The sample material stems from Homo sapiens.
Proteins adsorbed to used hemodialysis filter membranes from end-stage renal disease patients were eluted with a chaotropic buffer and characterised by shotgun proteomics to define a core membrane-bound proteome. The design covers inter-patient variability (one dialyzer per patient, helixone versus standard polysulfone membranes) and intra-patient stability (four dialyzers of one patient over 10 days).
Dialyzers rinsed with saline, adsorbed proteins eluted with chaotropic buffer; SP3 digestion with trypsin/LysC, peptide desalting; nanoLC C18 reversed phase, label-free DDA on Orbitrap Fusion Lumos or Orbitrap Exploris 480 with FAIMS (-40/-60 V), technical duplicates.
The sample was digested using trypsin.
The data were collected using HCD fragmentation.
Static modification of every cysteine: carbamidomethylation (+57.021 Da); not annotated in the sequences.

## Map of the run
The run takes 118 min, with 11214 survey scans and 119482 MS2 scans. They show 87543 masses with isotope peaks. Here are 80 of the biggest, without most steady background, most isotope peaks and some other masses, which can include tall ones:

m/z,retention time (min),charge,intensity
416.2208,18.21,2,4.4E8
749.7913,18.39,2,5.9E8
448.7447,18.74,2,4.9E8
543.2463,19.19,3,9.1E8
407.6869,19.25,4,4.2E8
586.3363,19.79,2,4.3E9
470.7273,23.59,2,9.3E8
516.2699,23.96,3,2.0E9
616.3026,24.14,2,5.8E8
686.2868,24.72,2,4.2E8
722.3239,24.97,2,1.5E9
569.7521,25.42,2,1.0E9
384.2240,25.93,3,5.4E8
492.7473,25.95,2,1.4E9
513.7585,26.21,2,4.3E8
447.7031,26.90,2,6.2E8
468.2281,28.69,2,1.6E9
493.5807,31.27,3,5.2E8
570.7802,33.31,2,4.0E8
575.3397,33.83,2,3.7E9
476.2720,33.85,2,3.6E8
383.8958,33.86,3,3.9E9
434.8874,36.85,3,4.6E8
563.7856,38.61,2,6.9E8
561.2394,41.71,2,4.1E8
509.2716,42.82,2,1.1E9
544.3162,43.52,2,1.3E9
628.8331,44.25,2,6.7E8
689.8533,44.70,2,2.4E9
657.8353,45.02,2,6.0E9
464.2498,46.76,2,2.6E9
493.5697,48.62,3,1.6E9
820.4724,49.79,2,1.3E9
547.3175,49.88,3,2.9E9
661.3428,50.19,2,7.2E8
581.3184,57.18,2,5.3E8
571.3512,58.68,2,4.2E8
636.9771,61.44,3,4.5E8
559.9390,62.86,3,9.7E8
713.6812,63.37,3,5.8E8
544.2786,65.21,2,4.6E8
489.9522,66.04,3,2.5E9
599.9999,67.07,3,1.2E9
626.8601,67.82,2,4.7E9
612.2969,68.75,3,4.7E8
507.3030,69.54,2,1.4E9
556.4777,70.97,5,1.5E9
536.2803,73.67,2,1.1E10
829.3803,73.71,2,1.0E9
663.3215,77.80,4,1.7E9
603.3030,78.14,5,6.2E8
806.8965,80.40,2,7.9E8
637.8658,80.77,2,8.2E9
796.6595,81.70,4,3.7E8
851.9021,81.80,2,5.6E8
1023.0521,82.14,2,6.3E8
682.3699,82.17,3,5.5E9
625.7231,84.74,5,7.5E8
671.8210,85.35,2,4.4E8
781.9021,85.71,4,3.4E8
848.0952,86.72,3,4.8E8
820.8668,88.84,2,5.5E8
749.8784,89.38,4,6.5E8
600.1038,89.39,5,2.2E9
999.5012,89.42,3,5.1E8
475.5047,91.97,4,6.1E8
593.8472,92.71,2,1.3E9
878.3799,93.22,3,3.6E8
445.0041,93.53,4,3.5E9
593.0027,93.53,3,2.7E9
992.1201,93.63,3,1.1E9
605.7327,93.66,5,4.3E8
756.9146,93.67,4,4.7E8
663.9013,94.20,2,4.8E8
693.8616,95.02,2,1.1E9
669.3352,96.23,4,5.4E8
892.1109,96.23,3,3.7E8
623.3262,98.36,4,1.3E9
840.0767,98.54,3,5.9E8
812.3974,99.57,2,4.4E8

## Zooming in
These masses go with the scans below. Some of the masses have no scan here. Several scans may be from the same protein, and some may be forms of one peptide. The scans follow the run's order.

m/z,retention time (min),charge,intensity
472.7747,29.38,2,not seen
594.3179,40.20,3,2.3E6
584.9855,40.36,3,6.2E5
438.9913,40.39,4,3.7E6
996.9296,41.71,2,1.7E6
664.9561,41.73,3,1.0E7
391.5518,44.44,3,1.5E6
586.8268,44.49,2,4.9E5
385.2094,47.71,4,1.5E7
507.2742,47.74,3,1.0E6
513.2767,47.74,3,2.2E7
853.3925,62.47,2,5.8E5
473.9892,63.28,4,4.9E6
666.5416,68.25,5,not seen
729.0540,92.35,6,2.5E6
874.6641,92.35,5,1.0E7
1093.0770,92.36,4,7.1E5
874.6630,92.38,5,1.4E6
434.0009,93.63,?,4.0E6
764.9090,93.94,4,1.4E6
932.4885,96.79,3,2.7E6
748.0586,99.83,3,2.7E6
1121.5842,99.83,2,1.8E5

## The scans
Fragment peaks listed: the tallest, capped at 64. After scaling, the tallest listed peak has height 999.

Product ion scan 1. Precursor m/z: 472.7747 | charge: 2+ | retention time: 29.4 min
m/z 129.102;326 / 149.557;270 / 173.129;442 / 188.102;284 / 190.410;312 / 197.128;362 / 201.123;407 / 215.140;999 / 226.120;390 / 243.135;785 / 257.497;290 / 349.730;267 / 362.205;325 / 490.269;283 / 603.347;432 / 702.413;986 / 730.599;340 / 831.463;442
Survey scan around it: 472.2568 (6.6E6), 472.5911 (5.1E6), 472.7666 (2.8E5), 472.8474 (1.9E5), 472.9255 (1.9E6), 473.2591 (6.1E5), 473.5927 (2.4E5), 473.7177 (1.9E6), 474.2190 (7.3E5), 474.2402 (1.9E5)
Peak labels:
* 129.102 = y1-H2O
* 215.140 = a2
* 243.135 = b2
* 362.205 = y3
* 490.269 = y4
* 603.347 = y5
* 702.413 = y6
* 831.463 = y7
Sequence: LEVLQSQK
Match probability: 0.99
Alternatives: -
Protein: Tyrosine-protein phosphatase non-receptor type 6 (PTPN6, P29350)

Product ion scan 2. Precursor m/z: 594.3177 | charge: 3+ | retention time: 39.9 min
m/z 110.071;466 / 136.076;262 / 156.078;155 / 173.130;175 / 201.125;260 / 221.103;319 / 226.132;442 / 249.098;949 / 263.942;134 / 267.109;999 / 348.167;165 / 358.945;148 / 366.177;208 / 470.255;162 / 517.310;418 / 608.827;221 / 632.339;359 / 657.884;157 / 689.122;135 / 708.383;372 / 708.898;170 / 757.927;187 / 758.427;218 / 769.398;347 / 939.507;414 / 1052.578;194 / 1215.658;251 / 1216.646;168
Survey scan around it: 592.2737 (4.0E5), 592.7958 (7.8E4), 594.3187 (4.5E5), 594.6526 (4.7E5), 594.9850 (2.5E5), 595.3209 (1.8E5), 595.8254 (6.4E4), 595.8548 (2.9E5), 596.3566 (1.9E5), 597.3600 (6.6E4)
Peak labels:
* 110.071 = immonium H
* 136.076 = immonium Y
* 173.130 = internal-VT-CO
* 201.125 = internal-VT
* 249.098 = b2-H2O
* 267.109 = b2
* 348.167 = b3-H2O
* 366.177 = b3
* 470.255 = y8²⁺
* 517.310 = y4
* 632.339 = y5
* 708.383 = y12²⁺
* 757.927 = y13²⁺
* 758.427 = y13²⁺+i
* 769.398 = y6
* 939.507 = y8
* 1052.578 = y9
* 1215.658 = y10
Sequence: EHVTVYLGLHDVRDK
Match probability: 0.99
Alternatives: -
Protein: Isoform 2 of Mannan-binding lectin serine protease 1 (MASP1, P48740-2)

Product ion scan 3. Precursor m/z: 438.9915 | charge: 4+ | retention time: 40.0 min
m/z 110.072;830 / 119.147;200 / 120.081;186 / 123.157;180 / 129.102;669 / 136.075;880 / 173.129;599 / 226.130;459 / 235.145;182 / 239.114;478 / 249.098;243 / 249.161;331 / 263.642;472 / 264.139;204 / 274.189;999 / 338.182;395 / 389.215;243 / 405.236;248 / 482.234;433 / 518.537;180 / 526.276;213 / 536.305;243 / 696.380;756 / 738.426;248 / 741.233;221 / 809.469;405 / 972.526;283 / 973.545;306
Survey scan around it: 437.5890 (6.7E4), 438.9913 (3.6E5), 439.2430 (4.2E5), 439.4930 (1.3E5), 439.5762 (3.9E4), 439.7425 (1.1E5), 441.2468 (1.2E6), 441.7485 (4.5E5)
Peak labels:
* 110.072 = immonium H
* 136.075 = immonium Y
* 263.642 = y4²⁺
* 274.189 = y2
* 338.182 = internal-HVT
* 389.215 = y3
* 405.236 = y7²⁺
* 482.234 = b4
* 526.276 = y4
* 536.305 = y9²⁺
* 696.380 = y6
* 809.469 = y7
* 972.526 = y8
Sequence: SKEHVTVYLGLHDVR
Match probability: 0.99
Alternatives: -
Protein: Isoform 2 of Mannan-binding lectin serine protease 1 (MASP1, P48740-2)

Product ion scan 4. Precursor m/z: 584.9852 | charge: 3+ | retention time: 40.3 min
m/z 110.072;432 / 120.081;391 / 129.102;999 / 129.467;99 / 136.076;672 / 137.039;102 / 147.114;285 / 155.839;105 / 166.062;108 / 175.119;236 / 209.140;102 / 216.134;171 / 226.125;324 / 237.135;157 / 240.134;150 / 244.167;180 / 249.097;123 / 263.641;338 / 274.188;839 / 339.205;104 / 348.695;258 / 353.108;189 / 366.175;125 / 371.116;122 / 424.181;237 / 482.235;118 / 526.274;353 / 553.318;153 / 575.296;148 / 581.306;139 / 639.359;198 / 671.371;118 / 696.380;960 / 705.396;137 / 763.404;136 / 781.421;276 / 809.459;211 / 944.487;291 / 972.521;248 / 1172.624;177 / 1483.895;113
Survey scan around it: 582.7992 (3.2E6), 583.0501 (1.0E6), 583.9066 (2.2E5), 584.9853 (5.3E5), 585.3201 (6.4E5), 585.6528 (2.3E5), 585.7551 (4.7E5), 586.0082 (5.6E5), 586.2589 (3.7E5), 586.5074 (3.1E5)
Same neutral mass as scan 3, at another charge and at about the same time. Recurring here: scan 3's b4, y2, y4, y4²⁺, y6, y7 and y8.
Peak labels:
* 110.072 = immonium H
* 136.076 = immonium Y
* 175.119 = y1
* 209.140 = internal-HV-CO
* 216.134 = b2
* 237.135 = internal-HV
* 263.641 = y4²⁺
* 274.188 = y2
* 348.695 = y6²⁺
* 366.175 = internal-EHV
* 482.235 = b4
* 526.274 = y4
* 581.306 = b5
* 639.359 = y5
* 696.380 = y6
* 763.404 = b7-H2O
* 781.421 = b7
* 809.459 = y7
* 944.487 = b8
* 972.521 = y8
Sequence: SKEHVTVYLGLHDVR
Match probability: 0.99
Alternatives: -
Protein: Isoform 2 of Mannan-binding lectin serine protease 1 (MASP1, P48740-2)

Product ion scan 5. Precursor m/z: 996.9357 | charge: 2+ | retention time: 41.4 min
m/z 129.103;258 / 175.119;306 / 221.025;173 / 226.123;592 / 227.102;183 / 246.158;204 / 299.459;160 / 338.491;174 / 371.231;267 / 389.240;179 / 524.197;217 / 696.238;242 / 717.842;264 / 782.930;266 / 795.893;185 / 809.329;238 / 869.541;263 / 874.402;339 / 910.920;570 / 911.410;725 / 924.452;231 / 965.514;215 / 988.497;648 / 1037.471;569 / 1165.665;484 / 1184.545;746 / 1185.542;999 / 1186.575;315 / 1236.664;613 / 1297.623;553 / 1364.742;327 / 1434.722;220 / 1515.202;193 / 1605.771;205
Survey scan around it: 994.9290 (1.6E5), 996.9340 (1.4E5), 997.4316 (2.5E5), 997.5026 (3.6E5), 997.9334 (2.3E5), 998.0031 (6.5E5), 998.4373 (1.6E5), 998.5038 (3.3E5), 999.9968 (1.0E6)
Peak labels:
* 175.119 = y1
* 246.158 = y2
* 524.197 = internal-PECH
* 696.238 = b6
* 717.842 = y11²⁺
* 809.329 = b7
* 874.402 = y7
* 910.920 = y14²⁺
* 1037.471 = y8
* 1184.545 = y9
* 1185.542 = y9+i
* 1297.623 = y10
Sequence: GDPECHLFYNEQQEAR
Match probability: 0.99
Alternatives: -
Protein: Insulin-like growth factor-binding protein 2 (IGFBP2, P18065)
Likely also present: ENADSLQASLRPHADELK/2 at m/z 997.50, with y3 389.240, y8 965.514, y12 1364.742, b15 1605.771

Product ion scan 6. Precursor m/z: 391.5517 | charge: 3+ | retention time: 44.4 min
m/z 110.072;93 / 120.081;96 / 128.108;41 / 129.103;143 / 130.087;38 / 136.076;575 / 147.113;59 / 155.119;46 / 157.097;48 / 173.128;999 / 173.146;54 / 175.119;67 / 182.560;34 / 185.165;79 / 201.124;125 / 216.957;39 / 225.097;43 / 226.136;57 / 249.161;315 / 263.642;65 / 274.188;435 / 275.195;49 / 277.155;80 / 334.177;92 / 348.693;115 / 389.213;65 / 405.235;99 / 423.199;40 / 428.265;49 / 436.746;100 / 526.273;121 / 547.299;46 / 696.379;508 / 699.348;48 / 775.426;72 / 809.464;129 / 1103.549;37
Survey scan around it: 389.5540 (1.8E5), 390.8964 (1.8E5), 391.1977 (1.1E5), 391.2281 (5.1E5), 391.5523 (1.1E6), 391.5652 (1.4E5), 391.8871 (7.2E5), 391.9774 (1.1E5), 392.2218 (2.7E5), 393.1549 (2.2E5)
Against scan 4, the neutral mass is about 580.30 Da lighter. Shared peaks include that scan's y1, y2, y4, y4²⁺, y6, y6²⁺ and y7. Moved by the same mass: scan 4's b7 to 201.124 (b2 here).
Peak labels:
* 110.072 = immonium H
* 136.076 = immonium Y
* 173.128 = a2
* 175.119 = y1
* 201.124 = b2
* 249.161 = internal-YL-CO
* 263.642 = y4²⁺
* 274.188 = y2
* 277.155 = internal-YL
* 334.177 = internal-YLG
* 348.693 = y6²⁺
* 389.213 = y3
* 405.235 = y7²⁺
* 423.199 = internal-GLHD
* 526.273 = y4
* 696.379 = y6
* 809.464 = y7
Sequence: TVYLGLHDVR
Match probability: 0.99
Alternatives: -
Protein: Isoform 2 of Mannan-binding lectin serine protease 1 (MASP1, P48740-2)

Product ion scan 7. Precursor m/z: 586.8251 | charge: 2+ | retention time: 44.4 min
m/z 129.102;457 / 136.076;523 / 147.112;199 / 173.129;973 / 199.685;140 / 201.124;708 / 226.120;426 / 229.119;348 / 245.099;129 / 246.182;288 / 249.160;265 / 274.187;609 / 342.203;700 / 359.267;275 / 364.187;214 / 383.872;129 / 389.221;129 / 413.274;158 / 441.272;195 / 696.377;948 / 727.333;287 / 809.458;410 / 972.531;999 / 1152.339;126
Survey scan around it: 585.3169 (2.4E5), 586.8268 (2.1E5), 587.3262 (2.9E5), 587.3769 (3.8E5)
Same neutral mass as scan 6, in a different charge state and at about the same time. Shared peaks include scan 6's b2, y2, y3, y6 and y7.
Peak labels:
* 136.076 = immonium Y
* 173.129 = a2
* 201.124 = b2
* 274.187 = y2
* 364.187 = b3
* 389.221 = y3
* 696.377 = y6
* 809.458 = y7
* 972.531 = y8
Sequence: TVYLGLHDVR
Match probability: 0.99
Alternatives: -
Protein: Isoform 2 of Mannan-binding lectin serine protease 1 (MASP1, P48740-2)

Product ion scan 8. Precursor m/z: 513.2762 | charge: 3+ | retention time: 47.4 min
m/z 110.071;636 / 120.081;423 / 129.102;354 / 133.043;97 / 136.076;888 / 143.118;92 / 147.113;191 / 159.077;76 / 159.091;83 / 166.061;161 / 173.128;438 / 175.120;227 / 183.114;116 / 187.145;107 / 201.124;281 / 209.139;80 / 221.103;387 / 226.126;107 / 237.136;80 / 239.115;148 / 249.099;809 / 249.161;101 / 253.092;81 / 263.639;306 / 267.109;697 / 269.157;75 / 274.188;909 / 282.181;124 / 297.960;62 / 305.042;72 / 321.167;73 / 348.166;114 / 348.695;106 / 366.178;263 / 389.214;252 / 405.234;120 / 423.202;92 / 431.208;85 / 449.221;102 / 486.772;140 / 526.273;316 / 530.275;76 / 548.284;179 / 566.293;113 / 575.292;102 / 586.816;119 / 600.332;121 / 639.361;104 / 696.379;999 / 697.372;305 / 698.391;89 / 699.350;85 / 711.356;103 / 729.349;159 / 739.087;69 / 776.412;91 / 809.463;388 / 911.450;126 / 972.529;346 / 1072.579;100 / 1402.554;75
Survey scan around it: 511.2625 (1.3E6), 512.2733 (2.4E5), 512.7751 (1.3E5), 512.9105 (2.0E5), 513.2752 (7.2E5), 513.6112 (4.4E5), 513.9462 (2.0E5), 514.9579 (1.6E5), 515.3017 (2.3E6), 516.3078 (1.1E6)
Compared with scan 4, this peptide measures about 215.13 Da lighter. Shared peaks include that scan's y2, y4, y4²⁺, y5, y6, y6²⁺, y7 and y8. Moved by the same mass: scan 4's b4 to 267.109 (b2 here), b5 to 366.178 (b3 here), b7 to 566.293 (b5 here), b8 to 729.349 (b6 here).
Peak labels:
* 110.071 = immonium H
* 136.076 = immonium Y
* 173.128 = internal-VT-CO
* 175.120 = y1
* 183.114 = internal-VT-H2O
* 201.124 = internal-VT
* 209.139 = internal-HV-CO
* 237.136 = internal-HV
* 239.115 = a2
* 249.099 = b2-H2O
* 253.092 = internal-HD
* 263.639 = y4²⁺
* 267.109 = b2
* 274.188 = y2
* 348.166 = b3-H2O
* 348.695 = y6²⁺
* 366.178 = b3
* 389.214 = y3
* 405.234 = y7²⁺
* 423.202 = internal-GLHD
* 449.221 = b4-H2O
* 486.772 = y8²⁺
* 526.273 = y4
* 548.284 = b5-H2O
* 566.293 = b5
* 586.816 = y10²⁺
* 639.361 = y5
* 696.379 = y6
* 711.356 = b6-H2O
* 729.349 = b6
* 809.463 = y7
* 972.529 = y8
Sequence: EHVTVYLGLHDVR
Match probability: 0.99
Alternatives: -
Protein: Isoform 2 of Mannan-binding lectin serine protease 1 (MASP1, P48740-2)

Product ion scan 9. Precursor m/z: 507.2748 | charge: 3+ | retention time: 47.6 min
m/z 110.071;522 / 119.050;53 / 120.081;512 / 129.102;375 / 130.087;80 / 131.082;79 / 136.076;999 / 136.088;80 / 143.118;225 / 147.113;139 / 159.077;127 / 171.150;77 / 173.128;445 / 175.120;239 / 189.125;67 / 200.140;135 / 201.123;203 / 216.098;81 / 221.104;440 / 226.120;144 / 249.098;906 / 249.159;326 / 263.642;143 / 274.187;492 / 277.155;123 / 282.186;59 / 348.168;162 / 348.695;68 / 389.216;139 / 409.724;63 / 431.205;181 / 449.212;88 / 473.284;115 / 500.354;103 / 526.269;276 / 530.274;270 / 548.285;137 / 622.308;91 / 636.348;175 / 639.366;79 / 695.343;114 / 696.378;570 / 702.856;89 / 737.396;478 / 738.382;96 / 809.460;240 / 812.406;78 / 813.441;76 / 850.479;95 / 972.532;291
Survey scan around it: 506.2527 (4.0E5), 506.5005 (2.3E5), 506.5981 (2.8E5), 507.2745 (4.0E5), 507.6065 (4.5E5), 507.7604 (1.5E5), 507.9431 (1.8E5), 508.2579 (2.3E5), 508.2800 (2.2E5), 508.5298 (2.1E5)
Compared with scan 8, this peptide measures about 18.00 Da lighter. The peaks in common include that scan's y3, y4, y4²⁺, y5, y6, y6²⁺, y7 and y8. Shifted by that mass: that scan's b2 to 249.098, b3 to 348.168, b5 to 548.285.
Peak labels:
* 110.071 = immonium H
* 136.076 = immonium Y
* 173.128 = internal-VT-CO
* 175.120 = y1
* 201.123 = internal-VT
* 221.104 = a2
* 249.098 = b2
* 249.159 = internal-YL-CO
* 263.642 = y4²⁺
* 274.187 = y2
* 277.155 = internal-YL
* 348.168 = b3
* 348.695 = y6²⁺
* 389.216 = y3
* 431.205 = b4-H2O
* 449.212 = b4
* 526.269 = y4
* 530.274 = b5-H2O
* 548.285 = b5
* 636.348 = y11²⁺
* 639.366 = y5
* 696.378 = y6
* 809.460 = y7
* 972.532 = y8
Sequence: [Glu->pyro-Glu]-EHVTVYLGLHDVR
Match probability: 0.65
Alternatives: -
Protein: Isoform 2 of Mannan-binding lectin serine protease 1 (MASP1, P48740-2), if the peptide is right

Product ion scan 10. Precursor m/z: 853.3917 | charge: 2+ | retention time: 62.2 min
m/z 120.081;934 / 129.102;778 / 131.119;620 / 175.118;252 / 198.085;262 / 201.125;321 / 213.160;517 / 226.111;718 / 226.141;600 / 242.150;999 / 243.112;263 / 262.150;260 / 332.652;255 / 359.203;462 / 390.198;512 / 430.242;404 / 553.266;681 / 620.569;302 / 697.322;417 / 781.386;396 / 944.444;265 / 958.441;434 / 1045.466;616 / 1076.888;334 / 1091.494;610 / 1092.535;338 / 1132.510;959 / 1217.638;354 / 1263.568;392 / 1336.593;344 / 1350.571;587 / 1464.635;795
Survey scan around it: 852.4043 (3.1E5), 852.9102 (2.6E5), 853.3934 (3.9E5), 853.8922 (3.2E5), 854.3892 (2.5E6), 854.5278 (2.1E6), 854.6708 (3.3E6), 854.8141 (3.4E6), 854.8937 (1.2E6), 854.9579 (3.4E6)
Peak labels:
* 120.081 = immonium F
* 129.102 = y1-H2O
* 242.150 = b2
* 390.198 = y4
* 553.266 = y5
* 781.386 = y7
* 944.444 = y8
* 1091.494 = y9
* 1263.568 = y11
* 1350.571 = y12
* 1464.635 = y13
Sequence: IQNSGDFYDLYGGEK
Match probability: 0.99
Alternatives: -
Protein: Tyrosine-protein phosphatase non-receptor type 6 (PTPN6, P29350)

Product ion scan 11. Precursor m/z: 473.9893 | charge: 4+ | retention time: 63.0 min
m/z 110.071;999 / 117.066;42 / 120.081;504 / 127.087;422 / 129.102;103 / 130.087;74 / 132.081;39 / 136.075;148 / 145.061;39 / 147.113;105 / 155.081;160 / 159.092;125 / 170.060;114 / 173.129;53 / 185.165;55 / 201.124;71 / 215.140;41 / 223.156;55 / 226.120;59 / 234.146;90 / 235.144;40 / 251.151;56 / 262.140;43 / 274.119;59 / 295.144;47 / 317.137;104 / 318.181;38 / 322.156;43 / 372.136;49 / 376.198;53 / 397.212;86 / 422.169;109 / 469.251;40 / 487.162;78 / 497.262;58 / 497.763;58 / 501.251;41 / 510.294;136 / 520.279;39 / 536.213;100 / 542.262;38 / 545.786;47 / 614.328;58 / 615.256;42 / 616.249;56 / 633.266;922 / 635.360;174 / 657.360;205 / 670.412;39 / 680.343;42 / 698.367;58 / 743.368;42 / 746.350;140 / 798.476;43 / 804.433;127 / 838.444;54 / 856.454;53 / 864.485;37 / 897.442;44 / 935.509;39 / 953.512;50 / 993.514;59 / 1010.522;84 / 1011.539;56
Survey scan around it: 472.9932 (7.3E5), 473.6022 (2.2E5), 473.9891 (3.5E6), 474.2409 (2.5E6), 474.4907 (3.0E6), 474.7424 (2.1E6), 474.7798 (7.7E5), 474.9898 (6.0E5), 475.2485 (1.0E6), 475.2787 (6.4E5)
Peak labels:
* 110.071 = immonium H
* 127.087 = a2
* 129.102 = y1-H2O
* 130.087 = y1-NH3
* 136.075 = immonium Y
* 147.113 = y1
* 155.081 = b2
* 173.129 = internal-SL-CO
* 201.124 = internal-SL
* 223.156 = internal-HL-CO
* 251.151 = internal-HL
* 262.140 = y2
* 295.144 = y7³⁺
* 317.137 = y5²⁺
* 372.136 = internal-PNC
* 397.212 = b4
* 422.169 = y3
* 487.162 = internal-PNCD
* 536.213 = y4
* 542.262 = y9²⁺
* 615.256 = y5-H2O
* 616.249 = y5-NH3
* 633.266 = y5
* 680.343 = y11²⁺
* 746.350 = y6
* 897.442 = b8
* 1010.522 = b9
Sequence: GPLEHLYSLHIPNCDK
Match probability: 0.99
Alternatives: -
Protein: Insulin-like growth factor-binding protein 2 (IGFBP2, P18065)

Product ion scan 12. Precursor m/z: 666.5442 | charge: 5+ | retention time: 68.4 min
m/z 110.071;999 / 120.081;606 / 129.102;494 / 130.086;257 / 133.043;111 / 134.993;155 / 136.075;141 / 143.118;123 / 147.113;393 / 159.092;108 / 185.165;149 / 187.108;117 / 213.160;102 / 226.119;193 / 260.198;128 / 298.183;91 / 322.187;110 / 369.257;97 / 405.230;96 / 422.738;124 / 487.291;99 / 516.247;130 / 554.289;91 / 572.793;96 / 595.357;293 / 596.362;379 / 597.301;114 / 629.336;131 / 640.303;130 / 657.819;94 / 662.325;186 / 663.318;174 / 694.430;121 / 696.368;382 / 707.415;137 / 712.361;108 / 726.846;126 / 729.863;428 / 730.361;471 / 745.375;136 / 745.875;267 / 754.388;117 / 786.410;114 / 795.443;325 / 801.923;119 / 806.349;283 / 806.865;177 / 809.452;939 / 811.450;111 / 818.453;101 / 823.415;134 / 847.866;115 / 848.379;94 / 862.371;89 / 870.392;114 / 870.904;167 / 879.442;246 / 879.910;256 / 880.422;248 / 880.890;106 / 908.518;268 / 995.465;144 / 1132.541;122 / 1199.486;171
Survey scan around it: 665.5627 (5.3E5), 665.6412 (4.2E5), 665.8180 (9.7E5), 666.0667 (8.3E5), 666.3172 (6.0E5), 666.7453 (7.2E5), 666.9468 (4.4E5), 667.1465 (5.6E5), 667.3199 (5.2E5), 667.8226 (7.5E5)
Peak labels:
* 110.071 = immonium H
* 129.102 = y1-H2O
* 130.086 = y1-NH3
* 133.043 = immonium C(cam)
* 136.075 = immonium Y
* 147.113 = y1
* 260.198 = y2
* 422.738 = y7²⁺
* 572.793 = b10²⁺
* 629.336 = b11²⁺
* 707.415 = y6
* 729.863 = y12²⁺
* 730.361 = y12²⁺+i
* 745.375 = b13-H2O²⁺
* 745.875 = b13-NH3²⁺
* 754.388 = b13²⁺
* 786.410 = y13²⁺
* 801.923 = b14-H2O²⁺
Sequence: LPDERGPLEHLYSLHIPNCDKHGLYNLK
Match probability: 0.90
Alternatives: -
Protein: Insulin-like growth factor-binding protein 2 (IGFBP2, P18065)

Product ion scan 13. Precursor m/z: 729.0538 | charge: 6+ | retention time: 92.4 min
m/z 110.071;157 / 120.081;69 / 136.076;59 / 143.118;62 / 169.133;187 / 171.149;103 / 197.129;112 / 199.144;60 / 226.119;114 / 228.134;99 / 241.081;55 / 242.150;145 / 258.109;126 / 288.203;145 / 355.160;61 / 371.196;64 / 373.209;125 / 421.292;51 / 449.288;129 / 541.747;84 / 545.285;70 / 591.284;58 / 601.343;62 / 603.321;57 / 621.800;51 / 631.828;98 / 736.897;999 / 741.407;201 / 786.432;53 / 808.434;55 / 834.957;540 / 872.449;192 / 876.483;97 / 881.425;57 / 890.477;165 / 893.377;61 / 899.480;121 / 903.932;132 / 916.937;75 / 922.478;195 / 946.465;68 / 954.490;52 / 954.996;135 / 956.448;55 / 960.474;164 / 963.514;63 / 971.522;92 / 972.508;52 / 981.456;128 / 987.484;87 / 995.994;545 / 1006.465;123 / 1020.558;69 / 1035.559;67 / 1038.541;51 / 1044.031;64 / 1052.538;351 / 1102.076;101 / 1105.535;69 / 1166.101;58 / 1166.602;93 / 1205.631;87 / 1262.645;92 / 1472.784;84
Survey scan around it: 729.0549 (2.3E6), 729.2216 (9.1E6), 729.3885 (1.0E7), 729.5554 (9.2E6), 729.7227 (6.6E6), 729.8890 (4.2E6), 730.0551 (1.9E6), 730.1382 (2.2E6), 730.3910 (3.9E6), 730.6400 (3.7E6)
Peak labels:
* 110.071 = immonium H
* 120.081 = immonium F
* 136.076 = immonium Y
* 169.133 = internal-PV-CO
* 171.149 = a2
* 197.129 = internal-PV
* 199.144 = b2
* 228.134 = internal-NI
* 242.150 = internal-IQ
* 258.109 = internal-QE
* 355.160 = internal-QEP
* 421.292 = a4
* 449.288 = b4
* 545.285 = y4
* 601.343 = internal-PLGPHV
* 603.321 = y10²⁺
* 631.828 = y11²⁺
* 736.897 = y13²⁺
* 741.407 = y6
* 786.432 = y14²⁺
* 808.434 = b7
* 834.957 = y15²⁺
* 872.449 = y7
* 890.477 = y16-H2O²⁺
* 899.480 = y16²⁺
* 903.932 = b15²⁺
* 922.478 = b8
* 954.490 = y8-NH3
* 954.996 = y17-NH3²⁺
* 960.474 = b16²⁺
* 963.514 = y17²⁺
* 971.522 = y8
* 987.484 = b17-NH3²⁺
* 995.994 = b17²⁺
* 1035.559 = b9
* 1044.031 = b18-NH3²⁺
* 1052.538 = b18²⁺
* 1102.076 = b19²⁺
* 1166.101 = b20²⁺
* 1166.602 = b20²⁺+i
* 1205.631 = y10
* 1262.645 = y11
* 1472.784 = y13
Sequence: VVLHPDFNIQNYNHDIALVQLQEPVPLGPHVMPVCLPR
Match probability: 0.99
Alternatives: -
Protein: Isoform 2 of Mannan-binding lectin serine protease 1 (MASP1, P48740-2)

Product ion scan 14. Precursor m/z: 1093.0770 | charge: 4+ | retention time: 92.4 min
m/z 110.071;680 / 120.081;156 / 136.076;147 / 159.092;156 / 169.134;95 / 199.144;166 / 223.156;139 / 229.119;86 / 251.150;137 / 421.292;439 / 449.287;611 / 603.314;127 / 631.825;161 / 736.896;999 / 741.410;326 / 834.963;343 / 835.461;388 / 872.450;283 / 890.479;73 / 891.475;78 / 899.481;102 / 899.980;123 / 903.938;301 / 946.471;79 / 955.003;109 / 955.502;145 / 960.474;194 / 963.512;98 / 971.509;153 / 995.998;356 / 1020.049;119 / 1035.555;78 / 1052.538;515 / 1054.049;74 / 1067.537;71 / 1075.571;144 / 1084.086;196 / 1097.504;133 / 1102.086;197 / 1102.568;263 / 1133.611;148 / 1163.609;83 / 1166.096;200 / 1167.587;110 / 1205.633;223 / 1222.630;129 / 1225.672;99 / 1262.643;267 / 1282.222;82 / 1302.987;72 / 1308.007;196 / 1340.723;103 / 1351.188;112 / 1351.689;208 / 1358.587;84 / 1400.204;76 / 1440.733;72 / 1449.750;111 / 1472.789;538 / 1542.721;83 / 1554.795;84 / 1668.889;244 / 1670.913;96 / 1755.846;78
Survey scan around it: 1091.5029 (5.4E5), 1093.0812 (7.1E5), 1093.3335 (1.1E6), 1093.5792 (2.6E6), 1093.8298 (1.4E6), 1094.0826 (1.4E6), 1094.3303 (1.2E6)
Same neutral mass as scan 13, in a different charge state and at about the same time. Shared peaks include that scan's y10²⁺, y11, y11²⁺, y13, y13²⁺, y15²⁺, y16²⁺ and y17²⁺.
Peak labels:
* 110.071 = immonium H
* 120.081 = immonium F
* 136.076 = immonium Y
* 199.144 = b2
* 223.156 = internal-LH-CO
* 229.119 = internal-DI
* 251.150 = internal-LH
* 421.292 = a4
* 449.287 = b4
* 603.314 = y10²⁺
* 631.825 = y11²⁺
* 736.896 = y13²⁺
* 741.410 = y6
* 834.963 = y15²⁺
* 835.461 = y15²⁺+i
* 872.450 = y7
* 890.479 = y16-H2O²⁺
* 899.481 = y16²⁺
* 899.980 = y16²⁺+i
* 903.938 = b15²⁺
* 955.003 = y17-NH3²⁺
* 955.502 = y17-NH3²⁺+i
* 960.474 = b16²⁺
* 963.512 = y17²⁺
* 971.509 = y8
* 995.998 = b17²⁺
* 1020.049 = y18²⁺
* 1035.555 = b9
* 1052.538 = b18²⁺
* 1075.571 = y19-NH3²⁺
* 1084.086 = y19²⁺
* 1102.086 = b19²⁺
* 1133.611 = y20²⁺
* 1163.609 = b10
* 1166.096 = b20²⁺
* 1205.633 = y10
* 1222.630 = b21²⁺
* 1225.672 = y22²⁺
* 1262.643 = y11
* 1282.222 = y23²⁺
* 1351.188 = b23²⁺
* 1351.689 = b23²⁺+i
* 1440.733 = b12
* 1472.789 = y13
* 1554.795 = b13
* 1668.889 = y15
Sequence: VVLHPDFNIQNYNHDIALVQLQEPVPLGPHVMPVCLPR
Match probability: 0.99
Alternatives: -
Protein: Isoform 2 of Mannan-binding lectin serine protease 1 (MASP1, P48740-2)

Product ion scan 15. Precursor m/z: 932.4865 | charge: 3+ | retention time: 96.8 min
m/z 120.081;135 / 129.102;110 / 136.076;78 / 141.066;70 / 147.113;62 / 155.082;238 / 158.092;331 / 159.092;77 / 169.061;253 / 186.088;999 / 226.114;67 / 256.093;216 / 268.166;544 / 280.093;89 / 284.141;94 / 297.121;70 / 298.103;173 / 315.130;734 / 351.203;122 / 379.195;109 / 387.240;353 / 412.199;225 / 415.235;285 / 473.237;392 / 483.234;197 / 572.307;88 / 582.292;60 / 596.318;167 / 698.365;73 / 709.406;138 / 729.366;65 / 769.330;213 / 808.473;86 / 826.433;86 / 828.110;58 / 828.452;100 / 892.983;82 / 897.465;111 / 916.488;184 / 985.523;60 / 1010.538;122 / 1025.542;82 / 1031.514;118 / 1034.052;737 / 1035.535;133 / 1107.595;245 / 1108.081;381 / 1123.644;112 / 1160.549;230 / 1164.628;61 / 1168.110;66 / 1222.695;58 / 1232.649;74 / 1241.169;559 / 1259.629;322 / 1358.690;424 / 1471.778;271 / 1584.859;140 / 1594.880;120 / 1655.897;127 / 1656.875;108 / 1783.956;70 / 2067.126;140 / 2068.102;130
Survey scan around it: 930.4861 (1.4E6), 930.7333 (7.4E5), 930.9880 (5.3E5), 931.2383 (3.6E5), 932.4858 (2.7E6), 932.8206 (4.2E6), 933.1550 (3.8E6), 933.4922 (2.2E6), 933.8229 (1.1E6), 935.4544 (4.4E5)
Peak labels:
* 120.081 = immonium F
* 129.102 = y1-H2O
* 147.113 = y1
* 155.082 = internal-PG
* 158.092 = a2
* 159.092 = immonium W
* 169.061 = b2-NH3
* 186.088 = b2
* 268.166 = internal-PGL
* 284.141 = internal-PW
* 297.121 = b3-H2O
* 298.103 = b3-NH3
* 315.130 = b3
* 412.199 = internal-PWQ
* 415.235 = internal-PGLF
* 473.237 = y4
* 483.234 = internal-PWQA
* 572.307 = y5
* 582.292 = b6
* 596.318 = internal-PWQAL
* 698.365 = internal-PGLFPW
* 709.406 = internal-PWQALI
* 729.366 = b7
* 828.452 = y15²⁺
* 916.488 = y8
* 985.523 = y17²⁺
* 1025.542 = y18-NH3²⁺
* 1031.514 = y9
* 1034.052 = y18²⁺
* 1107.595 = y19²⁺
* 1160.549 = y10
* 1232.649 = y22-NH3²⁺
* 1241.169 = y22²⁺
* 1259.629 = y11
* 1358.690 = y12
* 1471.778 = y13
* 1584.859 = y14
* 1655.897 = y15
* 1783.956 = y16
Sequence: NAEPGLFPWQALIVVEDTSRVPNDK
Match probability: 0.99
Alternatives: -
Protein: Isoform 2 of Mannan-binding lectin serine protease 1 (MASP1, P48740-2)

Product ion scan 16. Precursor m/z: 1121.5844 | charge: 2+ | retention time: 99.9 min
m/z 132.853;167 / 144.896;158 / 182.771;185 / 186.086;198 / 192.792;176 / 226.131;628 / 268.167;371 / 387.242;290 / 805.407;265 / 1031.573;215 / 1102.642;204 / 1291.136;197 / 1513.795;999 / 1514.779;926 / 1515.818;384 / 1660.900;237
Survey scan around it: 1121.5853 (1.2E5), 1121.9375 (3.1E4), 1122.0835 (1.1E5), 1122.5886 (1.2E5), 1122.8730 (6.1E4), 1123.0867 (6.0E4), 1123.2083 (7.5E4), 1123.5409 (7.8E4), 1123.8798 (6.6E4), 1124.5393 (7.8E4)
Against scan 15, the neutral mass is about 553.28 Da lighter. Shared peaks include scan 15's b2. Moved by the same mass: that scan's y12 to 805.407 (y7 here), y14 to 1031.573 (y9 here).
Peak labels:
* 186.086 = b2
* 268.167 = internal-PGL
* 805.407 = y7
* 1031.573 = y9
* 1513.795 = y13
* 1660.900 = y14
Sequence: NAEPGLFPWQALIVVEDTSR
Match probability: 0.90
Alternatives: -
Protein: Isoform 2 of Mannan-binding lectin serine protease 1 (MASP1, P48740-2)

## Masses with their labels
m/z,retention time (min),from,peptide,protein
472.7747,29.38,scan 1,LEVLQSQK,PTPN6
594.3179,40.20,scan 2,EHVTVYLGLHDVRDK,MASP1
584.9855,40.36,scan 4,SKEHVTVYLGLHDVR,MASP1
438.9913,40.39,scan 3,SKEHVTVYLGLHDVR,MASP1
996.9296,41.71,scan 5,GDPECHLFYNEQQEAR,IGFBP2
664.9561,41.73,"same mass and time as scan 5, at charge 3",GDPECHLFYNEQQEAR,IGFBP2
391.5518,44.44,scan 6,TVYLGLHDVR,MASP1
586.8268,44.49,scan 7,TVYLGLHDVR,MASP1
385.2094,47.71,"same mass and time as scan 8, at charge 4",EHVTVYLGLHDVR,MASP1
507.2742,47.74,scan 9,[Glu->pyro-Glu]-EHVTVYLGLHDVR (uncertain),"MASP1, if the peptide is right"
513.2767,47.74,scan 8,EHVTVYLGLHDVR,MASP1
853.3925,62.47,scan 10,IQNSGDFYDLYGGEK,PTPN6
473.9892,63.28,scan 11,GPLEHLYSLHIPNCDK,IGFBP2
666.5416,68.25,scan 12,LPDERGPLEHLYSLHIPNCDKHGLYNLK,IGFBP2
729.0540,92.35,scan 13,VVLHPDFNIQNYNHDIALVQLQEPVPLGPHVMPVCLPR,MASP1
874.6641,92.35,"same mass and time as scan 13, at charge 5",VVLHPDFNIQNYNHDIALVQLQEPVPLGPHVMPVCLPR,MASP1
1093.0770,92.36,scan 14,VVLHPDFNIQNYNHDIALVQLQEPVPLGPHVMPVCLPR,MASP1
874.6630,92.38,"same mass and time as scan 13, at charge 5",VVLHPDFNIQNYNHDIALVQLQEPVPLGPHVMPVCLPR,MASP1
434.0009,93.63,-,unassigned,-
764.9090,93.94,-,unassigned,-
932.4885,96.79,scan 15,NAEPGLFPWQALIVVEDTSRVPNDK,MASP1
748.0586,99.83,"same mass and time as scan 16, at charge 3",NAEPGLFPWQALIVVEDTSR,MASP1
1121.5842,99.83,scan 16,NAEPGLFPWQALIVVEDTSR,MASP1

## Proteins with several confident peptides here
- Scans 1 and 10: 2 peptides of Tyrosine-protein phosphatase non-receptor type 6 (PTPN6, P29350). These scans cover residues 54-68 and 523-530 of its 595 residues.
- Scans 2, 3, 4, 6, 7, 8, 13, 14, 15 and 16: 7 peptides of Isoform 2 of Mannan-binding lectin serine protease 1 (MASP1, P48740-2). These scans cover residues 455-479, 512-528 and 539-576 of its 728 residues. Scan 9 may belong here too.
- Scans 5, 11 and 12: 3 peptides of Insulin-like growth factor-binding protein 2 (IGFBP2, P18065). These scans cover residues 243-270 and 302-317 of its 325 residues.